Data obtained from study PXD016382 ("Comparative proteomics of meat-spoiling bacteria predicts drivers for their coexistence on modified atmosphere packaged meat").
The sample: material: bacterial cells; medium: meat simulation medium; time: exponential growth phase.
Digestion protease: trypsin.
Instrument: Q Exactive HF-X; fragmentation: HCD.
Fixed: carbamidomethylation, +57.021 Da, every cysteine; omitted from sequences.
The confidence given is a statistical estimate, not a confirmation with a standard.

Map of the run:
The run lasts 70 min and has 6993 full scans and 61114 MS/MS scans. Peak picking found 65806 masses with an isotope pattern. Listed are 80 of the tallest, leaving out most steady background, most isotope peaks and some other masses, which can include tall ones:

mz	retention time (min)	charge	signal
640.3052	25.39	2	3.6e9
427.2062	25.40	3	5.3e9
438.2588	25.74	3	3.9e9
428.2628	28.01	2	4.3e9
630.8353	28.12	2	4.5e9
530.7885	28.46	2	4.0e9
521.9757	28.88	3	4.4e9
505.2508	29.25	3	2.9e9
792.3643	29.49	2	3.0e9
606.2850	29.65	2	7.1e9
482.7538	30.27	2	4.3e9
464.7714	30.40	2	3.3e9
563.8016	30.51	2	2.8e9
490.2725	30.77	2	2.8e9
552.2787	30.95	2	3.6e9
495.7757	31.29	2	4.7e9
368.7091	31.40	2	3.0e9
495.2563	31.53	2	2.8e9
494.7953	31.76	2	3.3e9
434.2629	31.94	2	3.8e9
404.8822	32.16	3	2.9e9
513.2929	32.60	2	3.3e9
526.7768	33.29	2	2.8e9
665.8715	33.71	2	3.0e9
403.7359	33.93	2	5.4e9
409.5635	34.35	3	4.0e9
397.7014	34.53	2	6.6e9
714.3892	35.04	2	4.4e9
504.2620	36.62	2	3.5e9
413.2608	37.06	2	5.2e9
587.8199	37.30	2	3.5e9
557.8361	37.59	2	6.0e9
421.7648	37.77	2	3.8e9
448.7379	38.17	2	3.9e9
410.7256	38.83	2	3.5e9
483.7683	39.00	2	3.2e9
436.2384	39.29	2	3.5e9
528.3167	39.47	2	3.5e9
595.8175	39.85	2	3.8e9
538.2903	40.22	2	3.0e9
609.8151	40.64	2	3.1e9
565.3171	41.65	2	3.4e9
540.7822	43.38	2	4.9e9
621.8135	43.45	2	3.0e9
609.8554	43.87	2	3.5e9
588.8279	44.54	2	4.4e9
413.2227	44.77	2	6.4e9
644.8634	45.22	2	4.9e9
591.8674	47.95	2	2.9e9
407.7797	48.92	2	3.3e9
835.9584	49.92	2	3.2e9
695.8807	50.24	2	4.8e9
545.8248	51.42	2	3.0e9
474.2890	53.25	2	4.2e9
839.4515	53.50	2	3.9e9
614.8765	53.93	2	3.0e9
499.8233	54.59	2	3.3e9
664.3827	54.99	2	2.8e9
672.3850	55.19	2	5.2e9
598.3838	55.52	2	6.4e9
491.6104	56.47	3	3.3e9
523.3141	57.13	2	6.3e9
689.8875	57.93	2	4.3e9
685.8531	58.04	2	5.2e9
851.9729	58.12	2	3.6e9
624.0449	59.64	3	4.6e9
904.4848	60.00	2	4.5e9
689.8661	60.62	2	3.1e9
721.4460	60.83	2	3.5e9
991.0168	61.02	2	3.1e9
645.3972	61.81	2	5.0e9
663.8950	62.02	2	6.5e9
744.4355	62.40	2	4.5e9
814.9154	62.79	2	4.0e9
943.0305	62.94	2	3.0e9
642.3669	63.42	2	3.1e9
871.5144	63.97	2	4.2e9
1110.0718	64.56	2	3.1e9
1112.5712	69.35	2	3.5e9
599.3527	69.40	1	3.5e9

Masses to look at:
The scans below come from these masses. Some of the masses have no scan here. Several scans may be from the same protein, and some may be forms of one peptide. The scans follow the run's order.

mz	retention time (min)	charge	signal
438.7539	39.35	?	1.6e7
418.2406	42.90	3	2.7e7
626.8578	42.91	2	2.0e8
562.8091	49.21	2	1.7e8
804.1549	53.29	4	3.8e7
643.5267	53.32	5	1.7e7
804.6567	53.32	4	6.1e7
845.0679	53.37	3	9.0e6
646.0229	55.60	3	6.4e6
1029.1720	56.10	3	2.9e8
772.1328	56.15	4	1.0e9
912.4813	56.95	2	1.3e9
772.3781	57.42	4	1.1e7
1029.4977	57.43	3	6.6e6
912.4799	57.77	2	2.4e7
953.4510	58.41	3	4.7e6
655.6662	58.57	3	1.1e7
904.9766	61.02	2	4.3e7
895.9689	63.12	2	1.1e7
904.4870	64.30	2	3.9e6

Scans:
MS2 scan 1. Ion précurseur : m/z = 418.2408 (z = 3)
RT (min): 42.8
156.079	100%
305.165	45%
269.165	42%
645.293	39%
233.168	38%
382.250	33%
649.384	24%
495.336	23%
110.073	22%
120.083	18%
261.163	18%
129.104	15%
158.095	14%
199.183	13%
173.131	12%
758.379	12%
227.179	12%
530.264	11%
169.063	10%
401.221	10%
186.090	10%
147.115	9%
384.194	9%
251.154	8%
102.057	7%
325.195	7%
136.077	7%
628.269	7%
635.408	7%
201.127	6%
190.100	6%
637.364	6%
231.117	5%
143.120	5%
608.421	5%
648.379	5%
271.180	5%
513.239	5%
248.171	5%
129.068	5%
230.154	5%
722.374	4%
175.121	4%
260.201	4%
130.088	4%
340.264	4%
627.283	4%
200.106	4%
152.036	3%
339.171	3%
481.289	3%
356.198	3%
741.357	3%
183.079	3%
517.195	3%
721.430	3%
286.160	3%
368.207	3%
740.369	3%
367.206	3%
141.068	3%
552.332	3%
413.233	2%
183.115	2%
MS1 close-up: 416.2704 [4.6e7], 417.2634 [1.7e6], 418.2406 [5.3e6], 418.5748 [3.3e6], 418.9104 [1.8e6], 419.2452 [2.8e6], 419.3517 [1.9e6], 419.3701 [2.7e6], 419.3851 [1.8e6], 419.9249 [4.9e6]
Identified fragments: 156.079 [y1 +H], 269.165 [y2 +L], 382.250 [y3 +I], 495.336 [y4 +I], 248.171 [y4(2+)], 608.421 [y5 +L], 230.154 [b2 +KT], 401.221 [b4 +GN], 530.264 [b5 +E], 645.293 [b6 +D], 758.379 [b7 +L], 251.154 [y2-H2O], 384.194 [b4-NH3], 513.239 [b5-NH3], 627.283 [b6-H2O], 628.269 [b6-NH3], 740.369 [b7-H2O], 741.357 [b7-NH3], 199.183 [internal LI-CO], 227.179 [internal LI], 340.264 [internal LII], 102.057 [imm(E)], 110.073 [imm(H)]
Top hit: KTGNEDLIILH - 99%

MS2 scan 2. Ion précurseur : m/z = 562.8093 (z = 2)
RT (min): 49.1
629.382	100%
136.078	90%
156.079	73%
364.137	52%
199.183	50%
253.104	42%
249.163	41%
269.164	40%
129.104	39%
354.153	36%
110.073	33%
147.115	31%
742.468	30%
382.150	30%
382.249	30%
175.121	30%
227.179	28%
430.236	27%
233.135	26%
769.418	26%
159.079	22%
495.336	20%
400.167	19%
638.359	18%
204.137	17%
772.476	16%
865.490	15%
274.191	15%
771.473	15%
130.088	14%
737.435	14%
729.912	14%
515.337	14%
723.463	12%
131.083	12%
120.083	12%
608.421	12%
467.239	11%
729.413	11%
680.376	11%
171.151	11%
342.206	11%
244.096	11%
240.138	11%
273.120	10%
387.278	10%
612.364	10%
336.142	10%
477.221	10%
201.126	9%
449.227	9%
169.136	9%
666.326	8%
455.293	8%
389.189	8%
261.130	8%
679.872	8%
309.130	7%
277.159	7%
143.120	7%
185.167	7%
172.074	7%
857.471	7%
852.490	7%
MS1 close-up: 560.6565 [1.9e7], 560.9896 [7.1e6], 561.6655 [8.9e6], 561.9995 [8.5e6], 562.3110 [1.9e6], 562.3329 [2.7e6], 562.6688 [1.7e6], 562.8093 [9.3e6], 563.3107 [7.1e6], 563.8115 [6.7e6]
Against scan 1, this peptide measures about 128.10 Da lighter. Recurring here: scan 1's y1, y2, y3, y4 and y5. Shifted by that mass: that scan's b4 to 273.120 (b3 here).
Identified fragments: 156.079 [y1 +H], 269.164 [y2 +L], 382.249 [y3 +I], 495.336 [y4 +I], 608.421 [y5 +L], 852.490 [y7 +ED], 159.079 [b2 +TG], 273.120 [b3 +N], 131.083 [a2], 110.073 [imm(H)]
Top hit: TGNEDLIILH - 99%

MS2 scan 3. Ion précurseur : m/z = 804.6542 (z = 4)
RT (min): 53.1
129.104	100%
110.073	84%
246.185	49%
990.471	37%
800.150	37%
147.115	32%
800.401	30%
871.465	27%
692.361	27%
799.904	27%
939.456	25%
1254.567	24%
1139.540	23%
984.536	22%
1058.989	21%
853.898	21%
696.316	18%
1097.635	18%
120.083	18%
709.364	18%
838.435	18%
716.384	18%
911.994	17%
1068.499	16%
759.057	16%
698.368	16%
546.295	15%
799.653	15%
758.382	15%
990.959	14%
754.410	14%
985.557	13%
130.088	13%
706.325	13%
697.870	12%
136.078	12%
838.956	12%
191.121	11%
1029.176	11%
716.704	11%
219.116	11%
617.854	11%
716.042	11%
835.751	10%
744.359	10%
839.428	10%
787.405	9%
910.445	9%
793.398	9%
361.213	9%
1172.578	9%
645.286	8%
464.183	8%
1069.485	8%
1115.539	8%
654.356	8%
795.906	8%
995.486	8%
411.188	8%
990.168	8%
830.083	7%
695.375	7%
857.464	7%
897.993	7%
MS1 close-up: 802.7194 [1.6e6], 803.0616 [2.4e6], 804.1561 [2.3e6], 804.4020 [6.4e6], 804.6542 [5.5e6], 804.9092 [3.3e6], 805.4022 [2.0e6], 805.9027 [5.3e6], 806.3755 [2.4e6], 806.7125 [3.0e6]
Identified fragments: 147.115 [y1 +K], 246.185 [y2 +V], 361.213 [y3 +D], 546.295 [y5 +GQ], 709.364 [y6 +Y], 939.456 [y8 +TE], 1068.499 [y9 +E], 1139.540 [y10 +A], 1254.567 [y11 +D], 696.316 [y12(2+) +H], 853.898 [y15(2+) +PAF], 910.445 [y16(2+) +L], 990.471 [y17(2+) +C], 1058.989 [y18(2+) +H], 706.325 [y18(3+)], 1115.539 [y19(2+) +L], 995.486 [y26(3+)], 1029.176 [y27(3+) +T], 645.286 [b6], 758.382 [b7 +L], 871.465 [b8 +I], 1097.635 [b10 +IL], 617.854 [b11(2+) +H], 697.870 [b12(2+) +C], 754.410 [b13(2+) +L], 911.994 [b16(2+) +PAF], 692.361 [b18(3+) +HD], 716.042 [b19(3+) +A], 759.057 [b20(3+) +E], 835.751 [b22(3+) +TE], 129.104 [y1-H2O], 130.088 [y1-NH3], 411.188 [y7-NH3(2+)], 799.653 [precursor-H2O(4+)], 799.904 [precursor-NH3(4+)], 191.121 [internal AF-CO], 219.116 [internal AF], 464.183 [internal YGQD], 110.073 [imm(H)], 120.083 [imm(F)], 136.078 [imm(Y)], 698.368 [b12(2+) 13C], 800.150 [precursor-NH3(4+) 13C], 800.401 [precursor-NH3(4+) 13C2]
Top hit: KTGNEDLIILHCLPAFHDAETEYGQDVK at M+2 - 99%

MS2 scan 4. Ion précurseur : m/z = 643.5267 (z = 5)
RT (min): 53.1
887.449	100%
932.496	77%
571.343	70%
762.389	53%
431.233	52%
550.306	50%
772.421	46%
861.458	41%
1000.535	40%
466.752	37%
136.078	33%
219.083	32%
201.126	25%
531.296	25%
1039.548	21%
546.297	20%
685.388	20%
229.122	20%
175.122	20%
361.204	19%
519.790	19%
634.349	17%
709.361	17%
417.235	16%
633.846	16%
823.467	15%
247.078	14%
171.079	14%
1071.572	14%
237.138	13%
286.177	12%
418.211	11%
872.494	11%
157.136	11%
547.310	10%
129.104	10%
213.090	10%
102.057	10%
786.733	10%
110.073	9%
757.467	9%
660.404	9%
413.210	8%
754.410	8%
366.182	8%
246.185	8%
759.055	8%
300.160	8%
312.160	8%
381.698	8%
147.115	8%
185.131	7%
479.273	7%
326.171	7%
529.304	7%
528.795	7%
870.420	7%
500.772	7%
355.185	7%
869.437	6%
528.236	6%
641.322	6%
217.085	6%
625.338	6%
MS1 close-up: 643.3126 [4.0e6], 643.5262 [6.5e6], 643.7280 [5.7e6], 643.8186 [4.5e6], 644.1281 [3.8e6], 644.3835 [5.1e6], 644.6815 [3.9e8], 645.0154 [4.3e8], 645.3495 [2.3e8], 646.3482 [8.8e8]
Identified fragments: 147.115 [y1 +K], 246.185 [y2 +V], 546.297 [y5 +GQD], 709.361 [y6 +Y], 355.185 [y6(2+)], 754.410 [b13(2+)], 759.055 [b20(3+)], 129.104 [y1-H2O], 102.057 [imm(E)], 110.073 [imm(H)], 136.078 [imm(Y)]
Top hit: KTGNEDLIILHCLPAFHDAETEYGQDVK - 90%

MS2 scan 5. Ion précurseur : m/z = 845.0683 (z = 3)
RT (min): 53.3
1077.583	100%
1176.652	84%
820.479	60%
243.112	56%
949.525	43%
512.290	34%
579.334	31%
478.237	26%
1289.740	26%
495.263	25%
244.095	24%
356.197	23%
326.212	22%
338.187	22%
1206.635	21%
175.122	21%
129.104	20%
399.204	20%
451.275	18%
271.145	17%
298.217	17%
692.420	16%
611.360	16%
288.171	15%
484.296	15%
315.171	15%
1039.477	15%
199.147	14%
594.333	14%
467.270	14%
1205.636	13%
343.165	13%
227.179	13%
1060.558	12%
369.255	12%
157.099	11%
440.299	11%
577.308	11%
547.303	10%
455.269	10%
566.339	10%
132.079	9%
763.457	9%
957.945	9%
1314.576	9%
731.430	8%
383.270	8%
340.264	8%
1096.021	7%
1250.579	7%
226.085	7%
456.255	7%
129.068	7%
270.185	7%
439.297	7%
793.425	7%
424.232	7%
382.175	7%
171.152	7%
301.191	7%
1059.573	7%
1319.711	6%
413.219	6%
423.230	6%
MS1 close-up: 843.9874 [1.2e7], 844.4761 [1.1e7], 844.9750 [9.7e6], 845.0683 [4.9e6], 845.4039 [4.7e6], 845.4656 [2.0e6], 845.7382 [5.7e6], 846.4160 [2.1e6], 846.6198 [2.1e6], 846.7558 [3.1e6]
Identified fragments: 175.122 [y1 +R], 1314.576 [y11], 957.945 [y16(2+)], 1039.477 [y17(2+) +Y], 1096.021 [y18(2+) +L], 129.068 [b2 +GA], 244.095 [b3 +D], 343.165 [b4 +V], 456.255 [b5 +L], 1250.579 [y11-CH4SO], 226.085 [b3-H2O], 315.171 [a4]
Top hit: GADVLYTDVWVSM[+15.9949]GEEDKFAER - 90%
Further peaks fit a co-eluting peptide: GVNQLVQEGAIQLYR (2+), giving 157.099 [b2], 271.145 [b3], 338.187 [y2], 399.204 [b4], 451.275 [y3], 512.290 [b5], 579.334 [y4], 611.360 [b6], 692.420 [y5], 763.457 [y6], 820.479 [y7], 949.525 [y8], 1077.583 [y9], 1176.652 [y10], 1289.740 [y11]

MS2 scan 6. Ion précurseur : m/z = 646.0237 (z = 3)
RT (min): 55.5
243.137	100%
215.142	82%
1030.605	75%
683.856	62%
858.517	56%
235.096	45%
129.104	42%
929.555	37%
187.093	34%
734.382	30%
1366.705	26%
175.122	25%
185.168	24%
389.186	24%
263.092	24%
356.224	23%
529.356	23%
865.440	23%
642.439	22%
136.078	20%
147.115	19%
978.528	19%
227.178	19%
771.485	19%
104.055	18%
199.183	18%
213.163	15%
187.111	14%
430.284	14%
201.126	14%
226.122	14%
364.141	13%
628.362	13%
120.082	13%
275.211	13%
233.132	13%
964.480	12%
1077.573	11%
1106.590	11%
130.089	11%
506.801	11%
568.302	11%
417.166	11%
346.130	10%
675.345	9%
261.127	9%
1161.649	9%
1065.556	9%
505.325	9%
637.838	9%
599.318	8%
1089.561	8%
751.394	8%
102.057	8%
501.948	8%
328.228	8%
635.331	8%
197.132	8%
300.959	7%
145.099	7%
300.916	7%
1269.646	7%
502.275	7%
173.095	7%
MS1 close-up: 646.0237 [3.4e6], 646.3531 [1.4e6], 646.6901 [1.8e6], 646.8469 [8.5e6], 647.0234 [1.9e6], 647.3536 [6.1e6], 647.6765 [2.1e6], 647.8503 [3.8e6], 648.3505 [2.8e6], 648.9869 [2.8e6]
Identified fragments: 147.115 [y1 +K], 275.211 [y2 +K], 505.325 [y4 +MV], 751.394 [y6 +MD], 865.440 [y7 +N], 978.528 [y8 +I], 1106.590 [y9 +Q], 1269.646 [y10 +Y], 635.331 [y10(2+)], 1366.705 [y11 +P], 683.856 [y11(2+)], 734.382 [y12(2+) +T], 243.137 [b2 +IE], 356.224 [b3 +L], 129.104 [y1-H2O], 130.089 [y1-NH3], 1089.561 [y9-NH3], 675.345 [y11-NH3(2+)], 215.142 [a2], 328.228 [a3], 389.186 [internal PYQ], 502.275 [internal PYQI], 102.057 [imm(E)], 104.055 [imm(M)], 136.078 [imm(Y)]
Top hit: IELLTPYQINMDMVKK - 99%
Further peaks fit a co-eluting peptide: MMTASEIVALAR (2+), giving 175.122 [y1], 263.092 [b2], 364.141 [b3], 430.284 [y4], 529.356 [y5], 642.439 [y6], 771.485 [y7], 858.517 [y8], 929.555 [y9], 1030.605 [y10], 1161.649 [y11]

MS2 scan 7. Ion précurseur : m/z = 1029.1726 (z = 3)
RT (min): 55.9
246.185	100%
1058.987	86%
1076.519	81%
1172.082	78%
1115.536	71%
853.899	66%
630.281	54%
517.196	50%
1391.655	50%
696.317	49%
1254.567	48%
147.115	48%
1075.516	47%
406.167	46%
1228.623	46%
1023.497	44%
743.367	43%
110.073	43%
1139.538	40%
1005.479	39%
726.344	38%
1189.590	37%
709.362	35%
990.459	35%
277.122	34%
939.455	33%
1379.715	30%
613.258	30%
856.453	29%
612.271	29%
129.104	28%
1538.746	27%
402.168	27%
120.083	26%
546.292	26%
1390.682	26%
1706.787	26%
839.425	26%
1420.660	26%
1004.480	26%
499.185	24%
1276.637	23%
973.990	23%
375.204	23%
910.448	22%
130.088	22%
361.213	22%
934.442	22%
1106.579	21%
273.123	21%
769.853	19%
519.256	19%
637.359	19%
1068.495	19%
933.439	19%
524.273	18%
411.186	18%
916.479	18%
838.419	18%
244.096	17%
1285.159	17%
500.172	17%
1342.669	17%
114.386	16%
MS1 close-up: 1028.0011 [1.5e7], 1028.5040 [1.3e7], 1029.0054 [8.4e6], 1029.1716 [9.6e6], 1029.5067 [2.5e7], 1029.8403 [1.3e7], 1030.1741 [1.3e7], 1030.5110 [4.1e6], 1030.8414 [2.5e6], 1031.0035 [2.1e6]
Compared with scan 4, the neutral mass is about 128.10 Da lighter. The peaks in common include scan 4's y1, y2, y5 and y6.
Identified fragments: 147.115 [y1 +K], 246.185 [y2 +V], 361.213 [y3 +D], 546.292 [y5 +GQ], 709.362 [y6 +Y], 939.455 [y8 +TE], 1068.495 [y9 +E], 1139.538 [y10 +A], 1254.567 [y11 +D], 696.317 [y12(2+) +H], 769.853 [y13(2+) +F], 1706.787 [y15 +PA], 853.899 [y15(2+)], 910.448 [y16(2+) +L], 990.459 [y17(2+) +C], 1058.987 [y18(2+) +H], 1115.536 [y19(2+) +L], 1172.082 [y20(2+) +I], 1228.623 [y21(2+) +I], 1285.159 [y22(2+) +L], 1342.669 [y23(2+) +D], 273.123 [b3 +TGN], 402.168 [b4 +E], 517.196 [b5 +D], 630.281 [b6 +L], 743.367 [b7 +I], 856.453 [b8 +I], 1379.715 [b12], 916.479 [b16(2+)], 973.990 [b17(2+) +D], 1420.660 [b25(2+)], 129.104 [y1-H2O], 130.088 [y1-NH3], 1276.637 [y22-NH3(2+)], 499.185 [b5-H2O], 500.172 [b5-NH3], 612.271 [b6-H2O], 613.258 [b6-NH3], 726.344 [b7-NH3], 839.425 [b8-NH3], 1023.497 [precursor-NH3(3+)], 244.096 [internal NE], 411.186 [internal LHC], 524.273 [internal ILHC], 110.073 [imm(H)], 120.083 [imm(F)]
Top hit: TGNEDLIILHCLPAFHDAETEYGQDVK - 99%
Further peaks fit a co-eluting peptide: FEELFNSIAANSDEIAER (2+), giving 277.122 [b2], 375.204 [y3], 406.167 [b3], 933.439 [y8], 1004.480 [y9], 1075.516 [y10]

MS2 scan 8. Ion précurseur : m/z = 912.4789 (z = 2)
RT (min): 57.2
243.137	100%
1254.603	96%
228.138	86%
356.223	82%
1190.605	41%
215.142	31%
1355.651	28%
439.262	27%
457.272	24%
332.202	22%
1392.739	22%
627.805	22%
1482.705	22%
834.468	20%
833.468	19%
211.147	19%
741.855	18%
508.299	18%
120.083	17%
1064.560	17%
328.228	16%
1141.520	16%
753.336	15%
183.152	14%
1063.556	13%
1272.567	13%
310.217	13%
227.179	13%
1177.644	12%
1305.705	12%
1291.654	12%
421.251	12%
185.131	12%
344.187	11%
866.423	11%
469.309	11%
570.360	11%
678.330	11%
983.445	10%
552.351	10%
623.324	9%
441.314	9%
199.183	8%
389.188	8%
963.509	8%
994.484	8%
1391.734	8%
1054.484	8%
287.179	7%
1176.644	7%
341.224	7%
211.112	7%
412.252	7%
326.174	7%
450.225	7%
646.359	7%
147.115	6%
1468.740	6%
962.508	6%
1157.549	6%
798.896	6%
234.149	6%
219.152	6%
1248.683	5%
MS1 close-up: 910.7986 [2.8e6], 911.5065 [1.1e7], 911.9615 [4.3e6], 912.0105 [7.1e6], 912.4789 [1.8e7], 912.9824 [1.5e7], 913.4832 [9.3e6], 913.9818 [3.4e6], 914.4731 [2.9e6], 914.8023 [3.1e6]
Compared with scan 6, this peptide measures about 112.11 Da lighter. Shared peaks include scan 6's b2, b3 and y1. Shifted by that mass: scan 6's y7 to 753.336 (y6 here), y8 to 866.423 (y7 here), y9 to 994.484 (y8 here), y10 to 1157.549 (y9 here), y11 to 1254.603 (y10 here).
Identified fragments: 147.115 [y1 +K], 753.336 [y6], 866.423 [y7 +I], 994.484 [y8 +Q], 1157.549 [y9 +Y], 1254.603 [y10 +P], 627.805 [y10(2+)], 1355.651 [y11 +T], 678.330 [y11(2+)], 1468.740 [y12 +L], 243.137 [b2 +IE], 356.223 [b3 +L], 469.309 [b4 +L], 570.360 [b5 +T], 1190.605 [y10-CH4SO], 1291.654 [y11-CH4SO], 552.351 [b5-H2O], 215.142 [a2], 328.228 [a3], 441.314 [a4], 199.183 [internal LL-CO], 227.179 [internal LL], 389.188 [internal PYQ], 457.272 [internal ELLT]
Top hit: IELLTPYQINMDM[+15.9949]VK - 55%; else IELLTPYQINM[+15.9949]DMVK - 45%
Same sequence; the site is what is uncertain.
Further peaks fit a co-eluting peptide: LNIPLMSASMDTVTDSK (2+), giving 228.138 [b2], 234.149 [y2], 341.224 [b3], 450.225 [y4], 983.445 [y9], 1054.484 [y10], 1141.520 [y11], 1272.567 [y12], 1482.705 [y14]

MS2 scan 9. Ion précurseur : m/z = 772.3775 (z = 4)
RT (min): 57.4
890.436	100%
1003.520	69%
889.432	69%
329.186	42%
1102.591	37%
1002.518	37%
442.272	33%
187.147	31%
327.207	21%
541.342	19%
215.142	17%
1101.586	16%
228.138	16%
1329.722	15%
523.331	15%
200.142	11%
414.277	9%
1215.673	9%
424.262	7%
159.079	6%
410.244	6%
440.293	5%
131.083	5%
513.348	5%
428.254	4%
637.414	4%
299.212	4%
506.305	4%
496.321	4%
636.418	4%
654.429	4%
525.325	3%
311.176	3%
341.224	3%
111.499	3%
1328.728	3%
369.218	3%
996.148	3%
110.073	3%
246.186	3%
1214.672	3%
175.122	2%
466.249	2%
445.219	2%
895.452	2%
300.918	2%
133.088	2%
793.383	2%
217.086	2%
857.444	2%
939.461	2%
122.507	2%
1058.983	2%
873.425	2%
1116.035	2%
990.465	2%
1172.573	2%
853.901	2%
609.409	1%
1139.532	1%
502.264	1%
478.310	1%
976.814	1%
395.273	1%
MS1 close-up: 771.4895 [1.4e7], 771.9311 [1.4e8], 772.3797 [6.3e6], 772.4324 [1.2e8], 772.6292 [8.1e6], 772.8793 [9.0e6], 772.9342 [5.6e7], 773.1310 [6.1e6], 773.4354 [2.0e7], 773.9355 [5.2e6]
Identified fragments: 246.186 [y2 +VK], 939.461 [y8], 1139.532 [y10 +AE], 853.901 [y15(2+)], 990.465 [y17(2+) +CL], 1058.983 [y18(2+) +H], 895.452 [y23(3+)], 976.814 [y25(3+) +N[+0.9840]E], 159.079 [b2 +TG], 857.444 [b8], 793.383 [b21(3+)], 1116.035 [b20-H2O(2+)], 131.083 [a2], 110.073 [imm(H)]
Top hit: TGN[+0.9840]EDLIILHCLPAFHDAETEYGQDVK - 30%

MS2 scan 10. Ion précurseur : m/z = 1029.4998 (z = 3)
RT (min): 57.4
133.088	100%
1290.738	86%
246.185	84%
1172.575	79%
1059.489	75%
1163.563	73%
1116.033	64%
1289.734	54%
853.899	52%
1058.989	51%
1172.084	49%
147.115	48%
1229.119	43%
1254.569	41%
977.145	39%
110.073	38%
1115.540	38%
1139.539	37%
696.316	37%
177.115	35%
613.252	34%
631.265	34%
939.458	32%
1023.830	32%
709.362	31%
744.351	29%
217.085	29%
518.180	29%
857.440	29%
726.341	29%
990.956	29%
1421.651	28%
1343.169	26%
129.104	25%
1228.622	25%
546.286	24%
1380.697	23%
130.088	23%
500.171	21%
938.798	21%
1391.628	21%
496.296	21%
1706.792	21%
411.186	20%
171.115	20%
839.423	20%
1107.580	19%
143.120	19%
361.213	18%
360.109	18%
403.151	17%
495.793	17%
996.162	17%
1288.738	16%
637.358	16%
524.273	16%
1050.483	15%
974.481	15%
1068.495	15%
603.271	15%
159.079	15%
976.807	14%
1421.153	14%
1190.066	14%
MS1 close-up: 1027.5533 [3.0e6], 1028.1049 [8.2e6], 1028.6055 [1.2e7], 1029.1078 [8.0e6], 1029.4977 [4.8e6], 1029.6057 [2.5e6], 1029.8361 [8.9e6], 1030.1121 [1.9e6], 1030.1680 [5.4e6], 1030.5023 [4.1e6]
Relative to scan 7, the neutral mass is about 0.98 Da heavier. Recurring here: that scan's y11, y12(2+), y15, y15(2+), y18(2+), y19(2+), y20(2+) and y21(2+). Moved by the same mass: that scan's b4 to 403.151, b5 to 518.180, b6 to 631.265, b7 to 744.351, b8 to 857.440.
Identified fragments: 147.115 [y1 +K], 246.185 [y2 +V], 361.213 [y3 +D], 709.362 [y6 +YGQ], 939.458 [y8 +TE], 1068.495 [y9 +E], 1139.539 [y10 +A], 1254.569 [y11 +D], 1391.628 [y12 +H], 696.316 [y12(2+)], 1706.792 [y15 +PAF], 853.899 [y15(2+)], 1058.989 [y18(2+) +HCL], 1115.540 [y19(2+) +L], 1172.084 [y20(2+) +I], 1228.622 [y21(2+) +I], 976.807 [y25(3+)], 159.079 [b2 +TG], 403.151 [b4 +N[+0.9840]E], 518.180 [b5 +D], 631.265 [b6 +L], 744.351 [b7 +I], 857.440 [b8 +I], 1107.580 [b10 +LH], 1380.697 [b12 +CL], 974.481 [b17(2+)], 1421.153 [b25(2+)], 129.104 [y1-H2O], 130.088 [y1-NH3], 1050.483 [y9-H2O], 1163.563 [y20-NH3(2+)], 500.171 [b5-H2O], 613.252 [b6-H2O], 726.341 [b7-H2O], 839.423 [b8-H2O], 1116.033 [b20-H2O(2+)], 603.271 [a6], 1023.830 [precursor-NH3(3+)], 360.109 [internal N[+0.9840]ED], 411.186 [internal LHC], 524.273 [internal ILHC], 110.073 [imm(H)], 977.145 [y25(3+) 13C], 1059.489 [y18(2+) 13C], 1229.119 [y21(2+) 13C], 1421.651 [b25(2+) 13C]
Top hit: TGN[+0.9840]EDLIILHCLPAFHDAETEYGQDVK - 95%

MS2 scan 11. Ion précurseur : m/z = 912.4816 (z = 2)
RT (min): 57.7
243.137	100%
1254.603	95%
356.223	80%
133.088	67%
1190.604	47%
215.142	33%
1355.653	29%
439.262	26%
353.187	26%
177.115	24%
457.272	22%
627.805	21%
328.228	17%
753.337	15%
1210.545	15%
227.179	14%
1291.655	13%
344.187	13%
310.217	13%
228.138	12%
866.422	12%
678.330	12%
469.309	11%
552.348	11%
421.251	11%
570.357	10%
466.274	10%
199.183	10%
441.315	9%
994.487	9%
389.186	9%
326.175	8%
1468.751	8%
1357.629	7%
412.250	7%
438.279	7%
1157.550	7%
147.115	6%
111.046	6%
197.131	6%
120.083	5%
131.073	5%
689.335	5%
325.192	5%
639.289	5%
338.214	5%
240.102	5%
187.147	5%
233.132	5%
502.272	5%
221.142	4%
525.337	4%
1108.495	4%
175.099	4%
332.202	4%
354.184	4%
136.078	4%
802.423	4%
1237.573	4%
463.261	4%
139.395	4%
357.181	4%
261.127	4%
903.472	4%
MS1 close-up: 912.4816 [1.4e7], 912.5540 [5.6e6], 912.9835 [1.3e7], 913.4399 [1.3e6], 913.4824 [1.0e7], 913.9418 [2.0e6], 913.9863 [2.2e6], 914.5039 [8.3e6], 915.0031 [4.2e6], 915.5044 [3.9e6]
Relative to scan 6, this peptide measures about 112.10 Da lighter. The peaks in common include scan 6's b2, b3 and y1. Shifted by that mass: scan 6's y6 to 639.289 (y5 here), y7 to 753.337 (y6 here), y8 to 866.422 (y7 here), y9 to 994.487 (y8 here), y10 to 1157.550 (y9 here).
Identified fragments: 147.115 [y1 +K], 639.289 [y5], 753.337 [y6 +N], 866.422 [y7 +I], 994.487 [y8 +Q], 1157.550 [y9 +Y], 1254.603 [y10 +P], 627.805 [y10(2+)], 1355.653 [y11 +T], 678.330 [y11(2+)], 243.137 [b2 +IE], 356.223 [b3 +L], 469.309 [b4 +L], 570.357 [b5 +T], 689.335 [y6-CH4SO], 802.423 [y7-CH4SO], 1190.604 [y10-CH4SO], 1237.573 [y10-NH3], 1291.655 [y11-CH4SO], 338.214 [b3-H2O], 552.348 [b5-H2O], 215.142 [a2], 328.228 [a3], 441.315 [a4], 903.472 [precursor-H2O(2+)], 199.183 [internal LL-CO], 227.179 [internal LL], 228.138 [internal IN], 233.132 [internal PY-CO], 261.127 [internal PY], 389.186 [internal PYQ], 457.272 [internal ELLT], 502.272 [internal PYQI], 136.078 [imm(Y)]
Top hit: IELLTPYQINMDM[+15.9949]VK - 60%; else IELLTPYQINM[+15.9949]DMVK - 35%
Same sequence; the site is what is uncertain.

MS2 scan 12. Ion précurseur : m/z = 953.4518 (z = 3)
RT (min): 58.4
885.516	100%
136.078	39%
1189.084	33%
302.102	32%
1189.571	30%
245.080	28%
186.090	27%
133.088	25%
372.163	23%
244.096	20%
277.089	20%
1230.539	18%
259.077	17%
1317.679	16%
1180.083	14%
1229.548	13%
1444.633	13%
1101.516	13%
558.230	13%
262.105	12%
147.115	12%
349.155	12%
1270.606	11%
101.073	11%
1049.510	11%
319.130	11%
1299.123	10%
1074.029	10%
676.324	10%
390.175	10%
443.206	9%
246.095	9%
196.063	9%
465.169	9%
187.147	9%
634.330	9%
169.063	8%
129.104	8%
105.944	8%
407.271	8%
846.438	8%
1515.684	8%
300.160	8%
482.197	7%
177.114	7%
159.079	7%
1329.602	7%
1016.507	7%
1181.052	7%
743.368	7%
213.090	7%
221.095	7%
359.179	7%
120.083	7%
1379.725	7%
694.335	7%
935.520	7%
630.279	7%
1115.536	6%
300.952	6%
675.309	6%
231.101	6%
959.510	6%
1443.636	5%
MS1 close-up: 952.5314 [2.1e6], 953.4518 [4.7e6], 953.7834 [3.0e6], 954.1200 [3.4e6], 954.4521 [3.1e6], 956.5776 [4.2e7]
Against scan 7, this peptide measures about 227.16 Da lighter. Shared peaks include scan 7's b6, b7 and b12. Shifted by that mass: that scan's y5 to 319.130 (y3 here), y6 to 482.197 (y4 here).
Identified fragments: 262.105 [y2 +QD], 319.130 [y3 +G], 482.197 [y4 +Y], 159.079 [b2 +TG], 630.279 [b6], 743.368 [b7 +I], 1379.725 [b12], 1074.029 [b19(2+)], 1189.084 [b21(2+) +TE], 1270.606 [b22(2+) +Y], 1299.123 [b23(2+) +G], 244.096 [y2-H2O], 245.080 [y2-NH3], 302.102 [y3-NH3], 465.169 [y4-NH3], 1115.536 [b20-H2O(2+)], 1180.083 [b21-H2O(2+)], 349.155 [internal YGQ], 101.073 [imm(Q)], 120.083 [imm(F)], 136.078 [imm(Y)]
Top hit: TGNEDLIILHCLPAFHDAETEYGQD - 90%

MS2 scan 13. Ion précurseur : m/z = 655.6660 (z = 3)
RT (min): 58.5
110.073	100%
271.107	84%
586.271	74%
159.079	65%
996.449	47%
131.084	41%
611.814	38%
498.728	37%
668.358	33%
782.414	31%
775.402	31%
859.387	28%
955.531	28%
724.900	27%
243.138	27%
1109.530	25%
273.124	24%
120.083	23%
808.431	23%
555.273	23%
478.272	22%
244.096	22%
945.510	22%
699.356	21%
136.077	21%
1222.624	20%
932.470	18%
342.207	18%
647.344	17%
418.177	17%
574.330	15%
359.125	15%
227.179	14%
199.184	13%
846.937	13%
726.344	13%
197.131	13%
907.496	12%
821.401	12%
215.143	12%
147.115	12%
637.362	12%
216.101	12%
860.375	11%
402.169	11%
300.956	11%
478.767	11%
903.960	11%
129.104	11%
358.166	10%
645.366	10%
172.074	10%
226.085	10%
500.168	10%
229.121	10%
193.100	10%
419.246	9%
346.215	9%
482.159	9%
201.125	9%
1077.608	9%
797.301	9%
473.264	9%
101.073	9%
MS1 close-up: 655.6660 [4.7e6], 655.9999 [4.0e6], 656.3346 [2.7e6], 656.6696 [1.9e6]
Compared with scan 2, this peptide measures about 840.37 Da heavier. Shared peaks include scan 2's b2 and b3. Shifted by that mass: scan 2's y1 to 996.449 (y8 here), y2 to 1109.530 (y9 here), y3 to 1222.624 (y10 here).
Identified fragments: 271.107 [y2 +HD], 418.177 [y3 +F], 586.271 [y5 +PA], 699.356 [y6 +L], 859.387 [y7 +C], 996.449 [y8 +H], 498.728 [y8(2+)], 1109.530 [y9 +L], 555.273 [y9(2+)], 1222.624 [y10 +I], 611.814 [y10(2+)], 668.358 [y11(2+) +I], 724.900 [y12(2+) +L], 782.414 [y13(2+) +D], 846.937 [y14(2+) +E], 903.960 [y15(2+) +N], 932.470 [y16(2+) +G], 159.079 [b2 +TG], 273.124 [b3 +N], 402.169 [b4 +E], 500.168 [b5-NH3], 726.344 [b7-NH3], 131.084 [a2], 172.074 [internal GN], 199.184 [internal LI-CO], 201.125 [internal DL-CO], 216.101 [internal NE-CO], 226.085 [internal NE-H2O], 227.179 [internal LI], 229.121 [internal DL], 244.096 [internal NE], 342.207 [internal DLI], 358.166 [internal EDL], 359.125 [internal NED], 110.073 [imm(H)], 120.083 [imm(F)]
Top hit: TGNEDLIILHCLPAFHD - 99%

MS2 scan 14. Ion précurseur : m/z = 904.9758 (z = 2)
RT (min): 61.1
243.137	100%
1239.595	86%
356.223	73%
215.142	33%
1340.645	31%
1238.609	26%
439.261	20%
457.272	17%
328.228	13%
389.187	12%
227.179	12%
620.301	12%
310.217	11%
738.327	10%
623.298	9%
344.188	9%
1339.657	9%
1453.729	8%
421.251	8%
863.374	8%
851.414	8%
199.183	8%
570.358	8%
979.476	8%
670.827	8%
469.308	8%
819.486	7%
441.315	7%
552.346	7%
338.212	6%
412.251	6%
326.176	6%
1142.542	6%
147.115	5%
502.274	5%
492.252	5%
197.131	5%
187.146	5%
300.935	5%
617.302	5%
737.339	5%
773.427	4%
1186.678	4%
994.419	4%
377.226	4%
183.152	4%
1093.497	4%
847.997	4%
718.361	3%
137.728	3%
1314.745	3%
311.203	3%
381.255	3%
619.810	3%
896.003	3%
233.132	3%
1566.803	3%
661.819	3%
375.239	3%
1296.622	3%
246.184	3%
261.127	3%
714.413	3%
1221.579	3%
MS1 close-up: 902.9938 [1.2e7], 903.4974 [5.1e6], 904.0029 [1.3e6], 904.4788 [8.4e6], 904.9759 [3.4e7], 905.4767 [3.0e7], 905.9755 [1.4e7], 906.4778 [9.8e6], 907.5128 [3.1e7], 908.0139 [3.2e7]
Against scan 6, the neutral mass is about 127.11 Da lighter. Shared peaks include scan 6's b2, b3 and y1. Moved by the same mass: that scan's y7 to 738.327 (y6 here), y8 to 851.414 (y7 here), y9 to 979.476 (y8 here), y10 to 1142.542 (y9 here), y11 to 1239.595 (y10 here).
Identified fragments: 147.115 [y1 +K], 246.184 [y2 +V], 377.226 [y3 +M], 492.252 [y4 +D], 623.298 [y5 +M], 738.327 [y6 +N[+0.9840]], 851.414 [y7 +I], 979.476 [y8 +Q], 1142.542 [y9 +Y], 1239.595 [y10 +P], 620.301 [y10(2+)], 1340.645 [y11 +T], 670.827 [y11(2+)], 1453.729 [y12 +L], 1566.803 [y13 +L], 243.137 [b2 +IE], 356.223 [b3 +L], 469.308 [b4 +L], 570.358 [b5 +T], 1221.579 [y10-H2O], 661.819 [y11-H2O(2+)], 718.361 [y12-H2O(2+)], 338.212 [b3-H2O], 552.346 [b5-H2O], 215.142 [a2], 328.228 [a3], 441.315 [a4], 199.183 [internal LL-CO], 227.179 [internal LL], 233.132 [internal PY-CO], 261.127 [internal PY], 389.187 [internal PYQ], 457.272 [internal ELLT], 502.274 [internal PYQI], 617.302 [internal PYQIN[+0.9840]]
Top hit: IELLTPYQIN[+0.9840]MDMVK - 98%

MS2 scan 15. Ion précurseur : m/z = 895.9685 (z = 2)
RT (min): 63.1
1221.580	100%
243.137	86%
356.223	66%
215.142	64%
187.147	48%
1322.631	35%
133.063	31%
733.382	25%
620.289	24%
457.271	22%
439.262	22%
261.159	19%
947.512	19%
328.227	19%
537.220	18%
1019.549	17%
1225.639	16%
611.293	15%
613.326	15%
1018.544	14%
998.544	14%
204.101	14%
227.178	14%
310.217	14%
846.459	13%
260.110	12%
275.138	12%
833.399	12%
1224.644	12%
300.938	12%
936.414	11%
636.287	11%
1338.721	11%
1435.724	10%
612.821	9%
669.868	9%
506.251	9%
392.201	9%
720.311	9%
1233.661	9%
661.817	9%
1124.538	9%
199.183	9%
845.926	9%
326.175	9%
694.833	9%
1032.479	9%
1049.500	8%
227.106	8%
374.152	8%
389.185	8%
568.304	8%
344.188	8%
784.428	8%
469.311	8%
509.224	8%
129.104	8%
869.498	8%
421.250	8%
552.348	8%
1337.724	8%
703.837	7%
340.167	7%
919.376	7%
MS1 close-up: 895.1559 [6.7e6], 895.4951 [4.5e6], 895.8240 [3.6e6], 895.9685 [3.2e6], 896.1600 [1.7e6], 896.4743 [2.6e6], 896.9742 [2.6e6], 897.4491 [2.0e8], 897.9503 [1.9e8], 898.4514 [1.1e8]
Identified fragments: 720.311 [y6], 833.399 [y7 +I], 1221.580 [y10 +PYQ], 611.293 [y10(2+)], 1322.631 [y11 +T], 661.817 [y11(2+)], 1435.724 [y12 +L], 243.137 [b2 +IE], 356.223 [b3 +L], 469.311 [b4 +L], 129.104 [y1-H2O], 552.348 [b5-H2O], 215.142 [a2], 328.227 [a3], 199.183 [internal LL-CO], 227.178 [internal LL], 389.185 [internal PYQ], 457.271 [internal ELLT]
Top hit: IELLTPYQIN[-17.0265]MDMVK - 35%

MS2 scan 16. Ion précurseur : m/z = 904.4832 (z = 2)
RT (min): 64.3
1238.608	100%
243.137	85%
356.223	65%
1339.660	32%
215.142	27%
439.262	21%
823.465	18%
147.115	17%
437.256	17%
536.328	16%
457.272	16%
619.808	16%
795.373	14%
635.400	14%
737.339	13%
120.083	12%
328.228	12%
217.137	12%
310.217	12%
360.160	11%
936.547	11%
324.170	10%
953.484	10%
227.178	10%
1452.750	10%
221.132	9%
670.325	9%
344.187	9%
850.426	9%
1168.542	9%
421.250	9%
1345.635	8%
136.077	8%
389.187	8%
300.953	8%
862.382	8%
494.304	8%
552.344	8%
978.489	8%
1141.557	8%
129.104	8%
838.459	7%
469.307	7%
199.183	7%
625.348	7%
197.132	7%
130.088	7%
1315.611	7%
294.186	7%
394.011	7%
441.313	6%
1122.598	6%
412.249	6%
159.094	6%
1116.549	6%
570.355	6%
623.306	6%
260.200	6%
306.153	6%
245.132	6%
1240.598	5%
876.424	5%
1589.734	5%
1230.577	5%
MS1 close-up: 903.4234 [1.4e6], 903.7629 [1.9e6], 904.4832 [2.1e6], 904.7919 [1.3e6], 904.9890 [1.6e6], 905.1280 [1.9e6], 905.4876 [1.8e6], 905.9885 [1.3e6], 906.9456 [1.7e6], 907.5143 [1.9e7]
Compared with scan 14, this peptide measures about 0.99 Da lighter. Shared peaks include that scan's b2, b3, b4, b5, y1 and y5. Moved by the same mass: scan 14's y6 to 737.339, y7 to 850.426, y8 to 978.489, y9 to 1141.557, y10 to 1238.608.
Identified fragments: 147.115 [y1 +K], 623.306 [y5], 737.339 [y6 +N], 850.426 [y7 +I], 978.489 [y8 +Q], 1141.557 [y9 +Y], 1238.608 [y10 +P], 619.808 [y10(2+)], 1339.660 [y11 +T], 670.325 [y11(2+)], 1452.750 [y12 +L], 243.137 [b2 +IE], 356.223 [b3 +L], 469.307 [b4 +L], 570.355 [b5 +T], 129.104 [y1-H2O], 130.088 [y1-NH3], 552.344 [b5-H2O], 215.142 [a2], 328.228 [a3], 441.313 [a4], 199.183 [internal LL-CO], 227.178 [internal LL], 389.187 [internal PYQ], 457.272 [internal ELLT], 136.077 [imm(Y)]
Top hit: IELLTPYQINMDMVK - 99%
Further peaks fit a co-eluting peptide: VSHIVVMGIGEPFDNYDNVMSFLK (3+), giving 260.200 [y2], 324.170 [b3], 437.256 [b4], 494.304 [y4], 536.328 [b5], 625.348 [y5], 635.400 [b6], 823.465 [b8], 838.459 [y7], 936.547 [b9], 953.484 [y8], 1116.549 [y9], 1345.635 [y11]

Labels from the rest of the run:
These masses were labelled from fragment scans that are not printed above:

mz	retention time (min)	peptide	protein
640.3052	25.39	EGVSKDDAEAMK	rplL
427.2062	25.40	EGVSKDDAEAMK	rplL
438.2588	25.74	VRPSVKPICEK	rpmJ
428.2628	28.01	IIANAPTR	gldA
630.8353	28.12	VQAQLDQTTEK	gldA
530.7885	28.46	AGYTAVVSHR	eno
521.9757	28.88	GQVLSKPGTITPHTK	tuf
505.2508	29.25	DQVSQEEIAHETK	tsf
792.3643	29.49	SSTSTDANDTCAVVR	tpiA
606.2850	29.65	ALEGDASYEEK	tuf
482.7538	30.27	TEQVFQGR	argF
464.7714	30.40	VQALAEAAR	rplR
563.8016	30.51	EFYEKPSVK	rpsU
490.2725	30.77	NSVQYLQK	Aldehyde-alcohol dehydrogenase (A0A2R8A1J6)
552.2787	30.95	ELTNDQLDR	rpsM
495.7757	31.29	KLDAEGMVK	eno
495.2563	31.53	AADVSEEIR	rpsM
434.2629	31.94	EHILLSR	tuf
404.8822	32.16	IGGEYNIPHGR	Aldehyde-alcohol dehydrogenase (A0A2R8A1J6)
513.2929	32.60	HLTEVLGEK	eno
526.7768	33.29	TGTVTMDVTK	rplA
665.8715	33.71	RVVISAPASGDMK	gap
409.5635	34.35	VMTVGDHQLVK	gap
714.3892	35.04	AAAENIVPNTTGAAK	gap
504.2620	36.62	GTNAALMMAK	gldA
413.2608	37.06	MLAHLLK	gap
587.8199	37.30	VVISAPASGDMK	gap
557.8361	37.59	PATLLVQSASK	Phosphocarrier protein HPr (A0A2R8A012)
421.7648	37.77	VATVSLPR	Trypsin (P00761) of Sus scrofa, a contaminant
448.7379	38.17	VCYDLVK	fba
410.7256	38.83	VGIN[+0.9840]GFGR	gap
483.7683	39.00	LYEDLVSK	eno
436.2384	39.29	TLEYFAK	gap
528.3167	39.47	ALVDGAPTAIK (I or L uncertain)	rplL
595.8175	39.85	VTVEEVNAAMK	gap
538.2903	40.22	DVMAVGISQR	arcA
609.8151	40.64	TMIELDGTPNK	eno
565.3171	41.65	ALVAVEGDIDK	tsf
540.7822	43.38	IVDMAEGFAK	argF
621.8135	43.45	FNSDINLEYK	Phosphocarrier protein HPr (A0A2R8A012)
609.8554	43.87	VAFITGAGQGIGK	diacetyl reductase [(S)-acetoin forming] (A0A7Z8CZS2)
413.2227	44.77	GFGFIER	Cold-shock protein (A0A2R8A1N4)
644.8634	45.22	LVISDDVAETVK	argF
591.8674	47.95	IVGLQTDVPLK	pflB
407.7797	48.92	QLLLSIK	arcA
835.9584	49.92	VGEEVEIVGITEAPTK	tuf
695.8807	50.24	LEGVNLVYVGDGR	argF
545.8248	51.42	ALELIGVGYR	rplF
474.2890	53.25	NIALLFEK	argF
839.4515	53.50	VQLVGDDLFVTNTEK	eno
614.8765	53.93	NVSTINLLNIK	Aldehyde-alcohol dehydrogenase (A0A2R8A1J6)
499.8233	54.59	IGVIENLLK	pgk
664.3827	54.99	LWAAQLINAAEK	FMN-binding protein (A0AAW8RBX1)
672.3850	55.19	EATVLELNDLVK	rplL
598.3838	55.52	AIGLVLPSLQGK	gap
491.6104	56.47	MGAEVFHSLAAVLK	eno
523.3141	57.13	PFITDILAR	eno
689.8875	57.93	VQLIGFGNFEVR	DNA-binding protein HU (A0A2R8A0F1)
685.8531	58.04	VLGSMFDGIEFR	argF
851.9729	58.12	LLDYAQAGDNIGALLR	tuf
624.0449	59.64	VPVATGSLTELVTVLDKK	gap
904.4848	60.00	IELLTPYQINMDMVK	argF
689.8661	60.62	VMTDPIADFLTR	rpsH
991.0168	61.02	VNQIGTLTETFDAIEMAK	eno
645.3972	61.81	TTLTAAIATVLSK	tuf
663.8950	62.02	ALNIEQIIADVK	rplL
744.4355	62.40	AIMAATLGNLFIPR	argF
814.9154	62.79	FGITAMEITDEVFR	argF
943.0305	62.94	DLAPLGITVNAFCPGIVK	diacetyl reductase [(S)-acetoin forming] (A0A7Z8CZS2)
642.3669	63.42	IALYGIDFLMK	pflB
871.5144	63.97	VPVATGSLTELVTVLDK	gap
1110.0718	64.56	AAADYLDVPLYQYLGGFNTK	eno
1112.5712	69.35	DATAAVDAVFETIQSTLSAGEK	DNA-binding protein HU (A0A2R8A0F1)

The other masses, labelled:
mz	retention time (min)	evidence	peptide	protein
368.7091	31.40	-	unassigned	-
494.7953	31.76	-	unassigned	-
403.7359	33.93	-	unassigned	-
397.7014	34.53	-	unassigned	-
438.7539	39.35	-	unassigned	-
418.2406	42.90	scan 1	KTGNEDLIILH	argF
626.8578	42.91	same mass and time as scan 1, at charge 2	KTGNEDLIILH	argF
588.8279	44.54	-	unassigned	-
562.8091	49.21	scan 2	TGNEDLIILH	argF
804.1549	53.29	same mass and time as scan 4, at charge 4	KTGNEDLIILHCLPAFHDAETEYGQDVK	argF
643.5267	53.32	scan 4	KTGNEDLIILHCLPAFHDAETEYGQDVK	argF
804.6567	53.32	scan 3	KTGNEDLIILHCLPAFHDAETEYGQDVK at M+2	argF
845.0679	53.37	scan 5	GADVLYTDVWVSM[+15.9949]GEEDKFAER	argF
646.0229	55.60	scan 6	IELLTPYQINMDMVKK	argF
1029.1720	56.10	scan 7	TGNEDLIILHCLPAFHDAETEYGQDVK	argF
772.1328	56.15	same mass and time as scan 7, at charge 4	TGNEDLIILHCLPAFHDAETEYGQDVK	argF
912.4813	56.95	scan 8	IELLTPYQINMDM[+15.9949]VK (site uncertain)	argF
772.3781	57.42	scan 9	TGN[+0.9840]EDLIILHCLPAFHDAETEYGQDVK (only a guess)	argF, if the peptide is right
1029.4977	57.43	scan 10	TGN[+0.9840]EDLIILHCLPAFHDAETEYGQDVK	argF
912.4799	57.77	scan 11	IELLTPYQINMDM[+15.9949]VK (site uncertain)	argF
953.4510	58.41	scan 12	TGNEDLIILHCLPAFHDAETEYGQD	argF
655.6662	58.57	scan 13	TGNEDLIILHCLPAFHD	argF
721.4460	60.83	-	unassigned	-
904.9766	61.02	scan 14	IELLTPYQIN[+0.9840]MDMVK	argF
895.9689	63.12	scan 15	IELLTPYQIN[-17.0265]MDMVK (only a guess)	argF, if the peptide is right
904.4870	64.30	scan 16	IELLTPYQINMDMVK	argF
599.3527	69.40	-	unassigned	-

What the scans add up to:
- Scans 1, 2, 3, 4, 5, 6, 7, 8, 10, 11, 12, 13, 14 and 16: 9 peptides of Ornithine carbamoyltransferase (argF, A0AAW8R9Z6). These scans cover residues 225-289 of its 338 residues. Scans 9 and 15 may belong here too.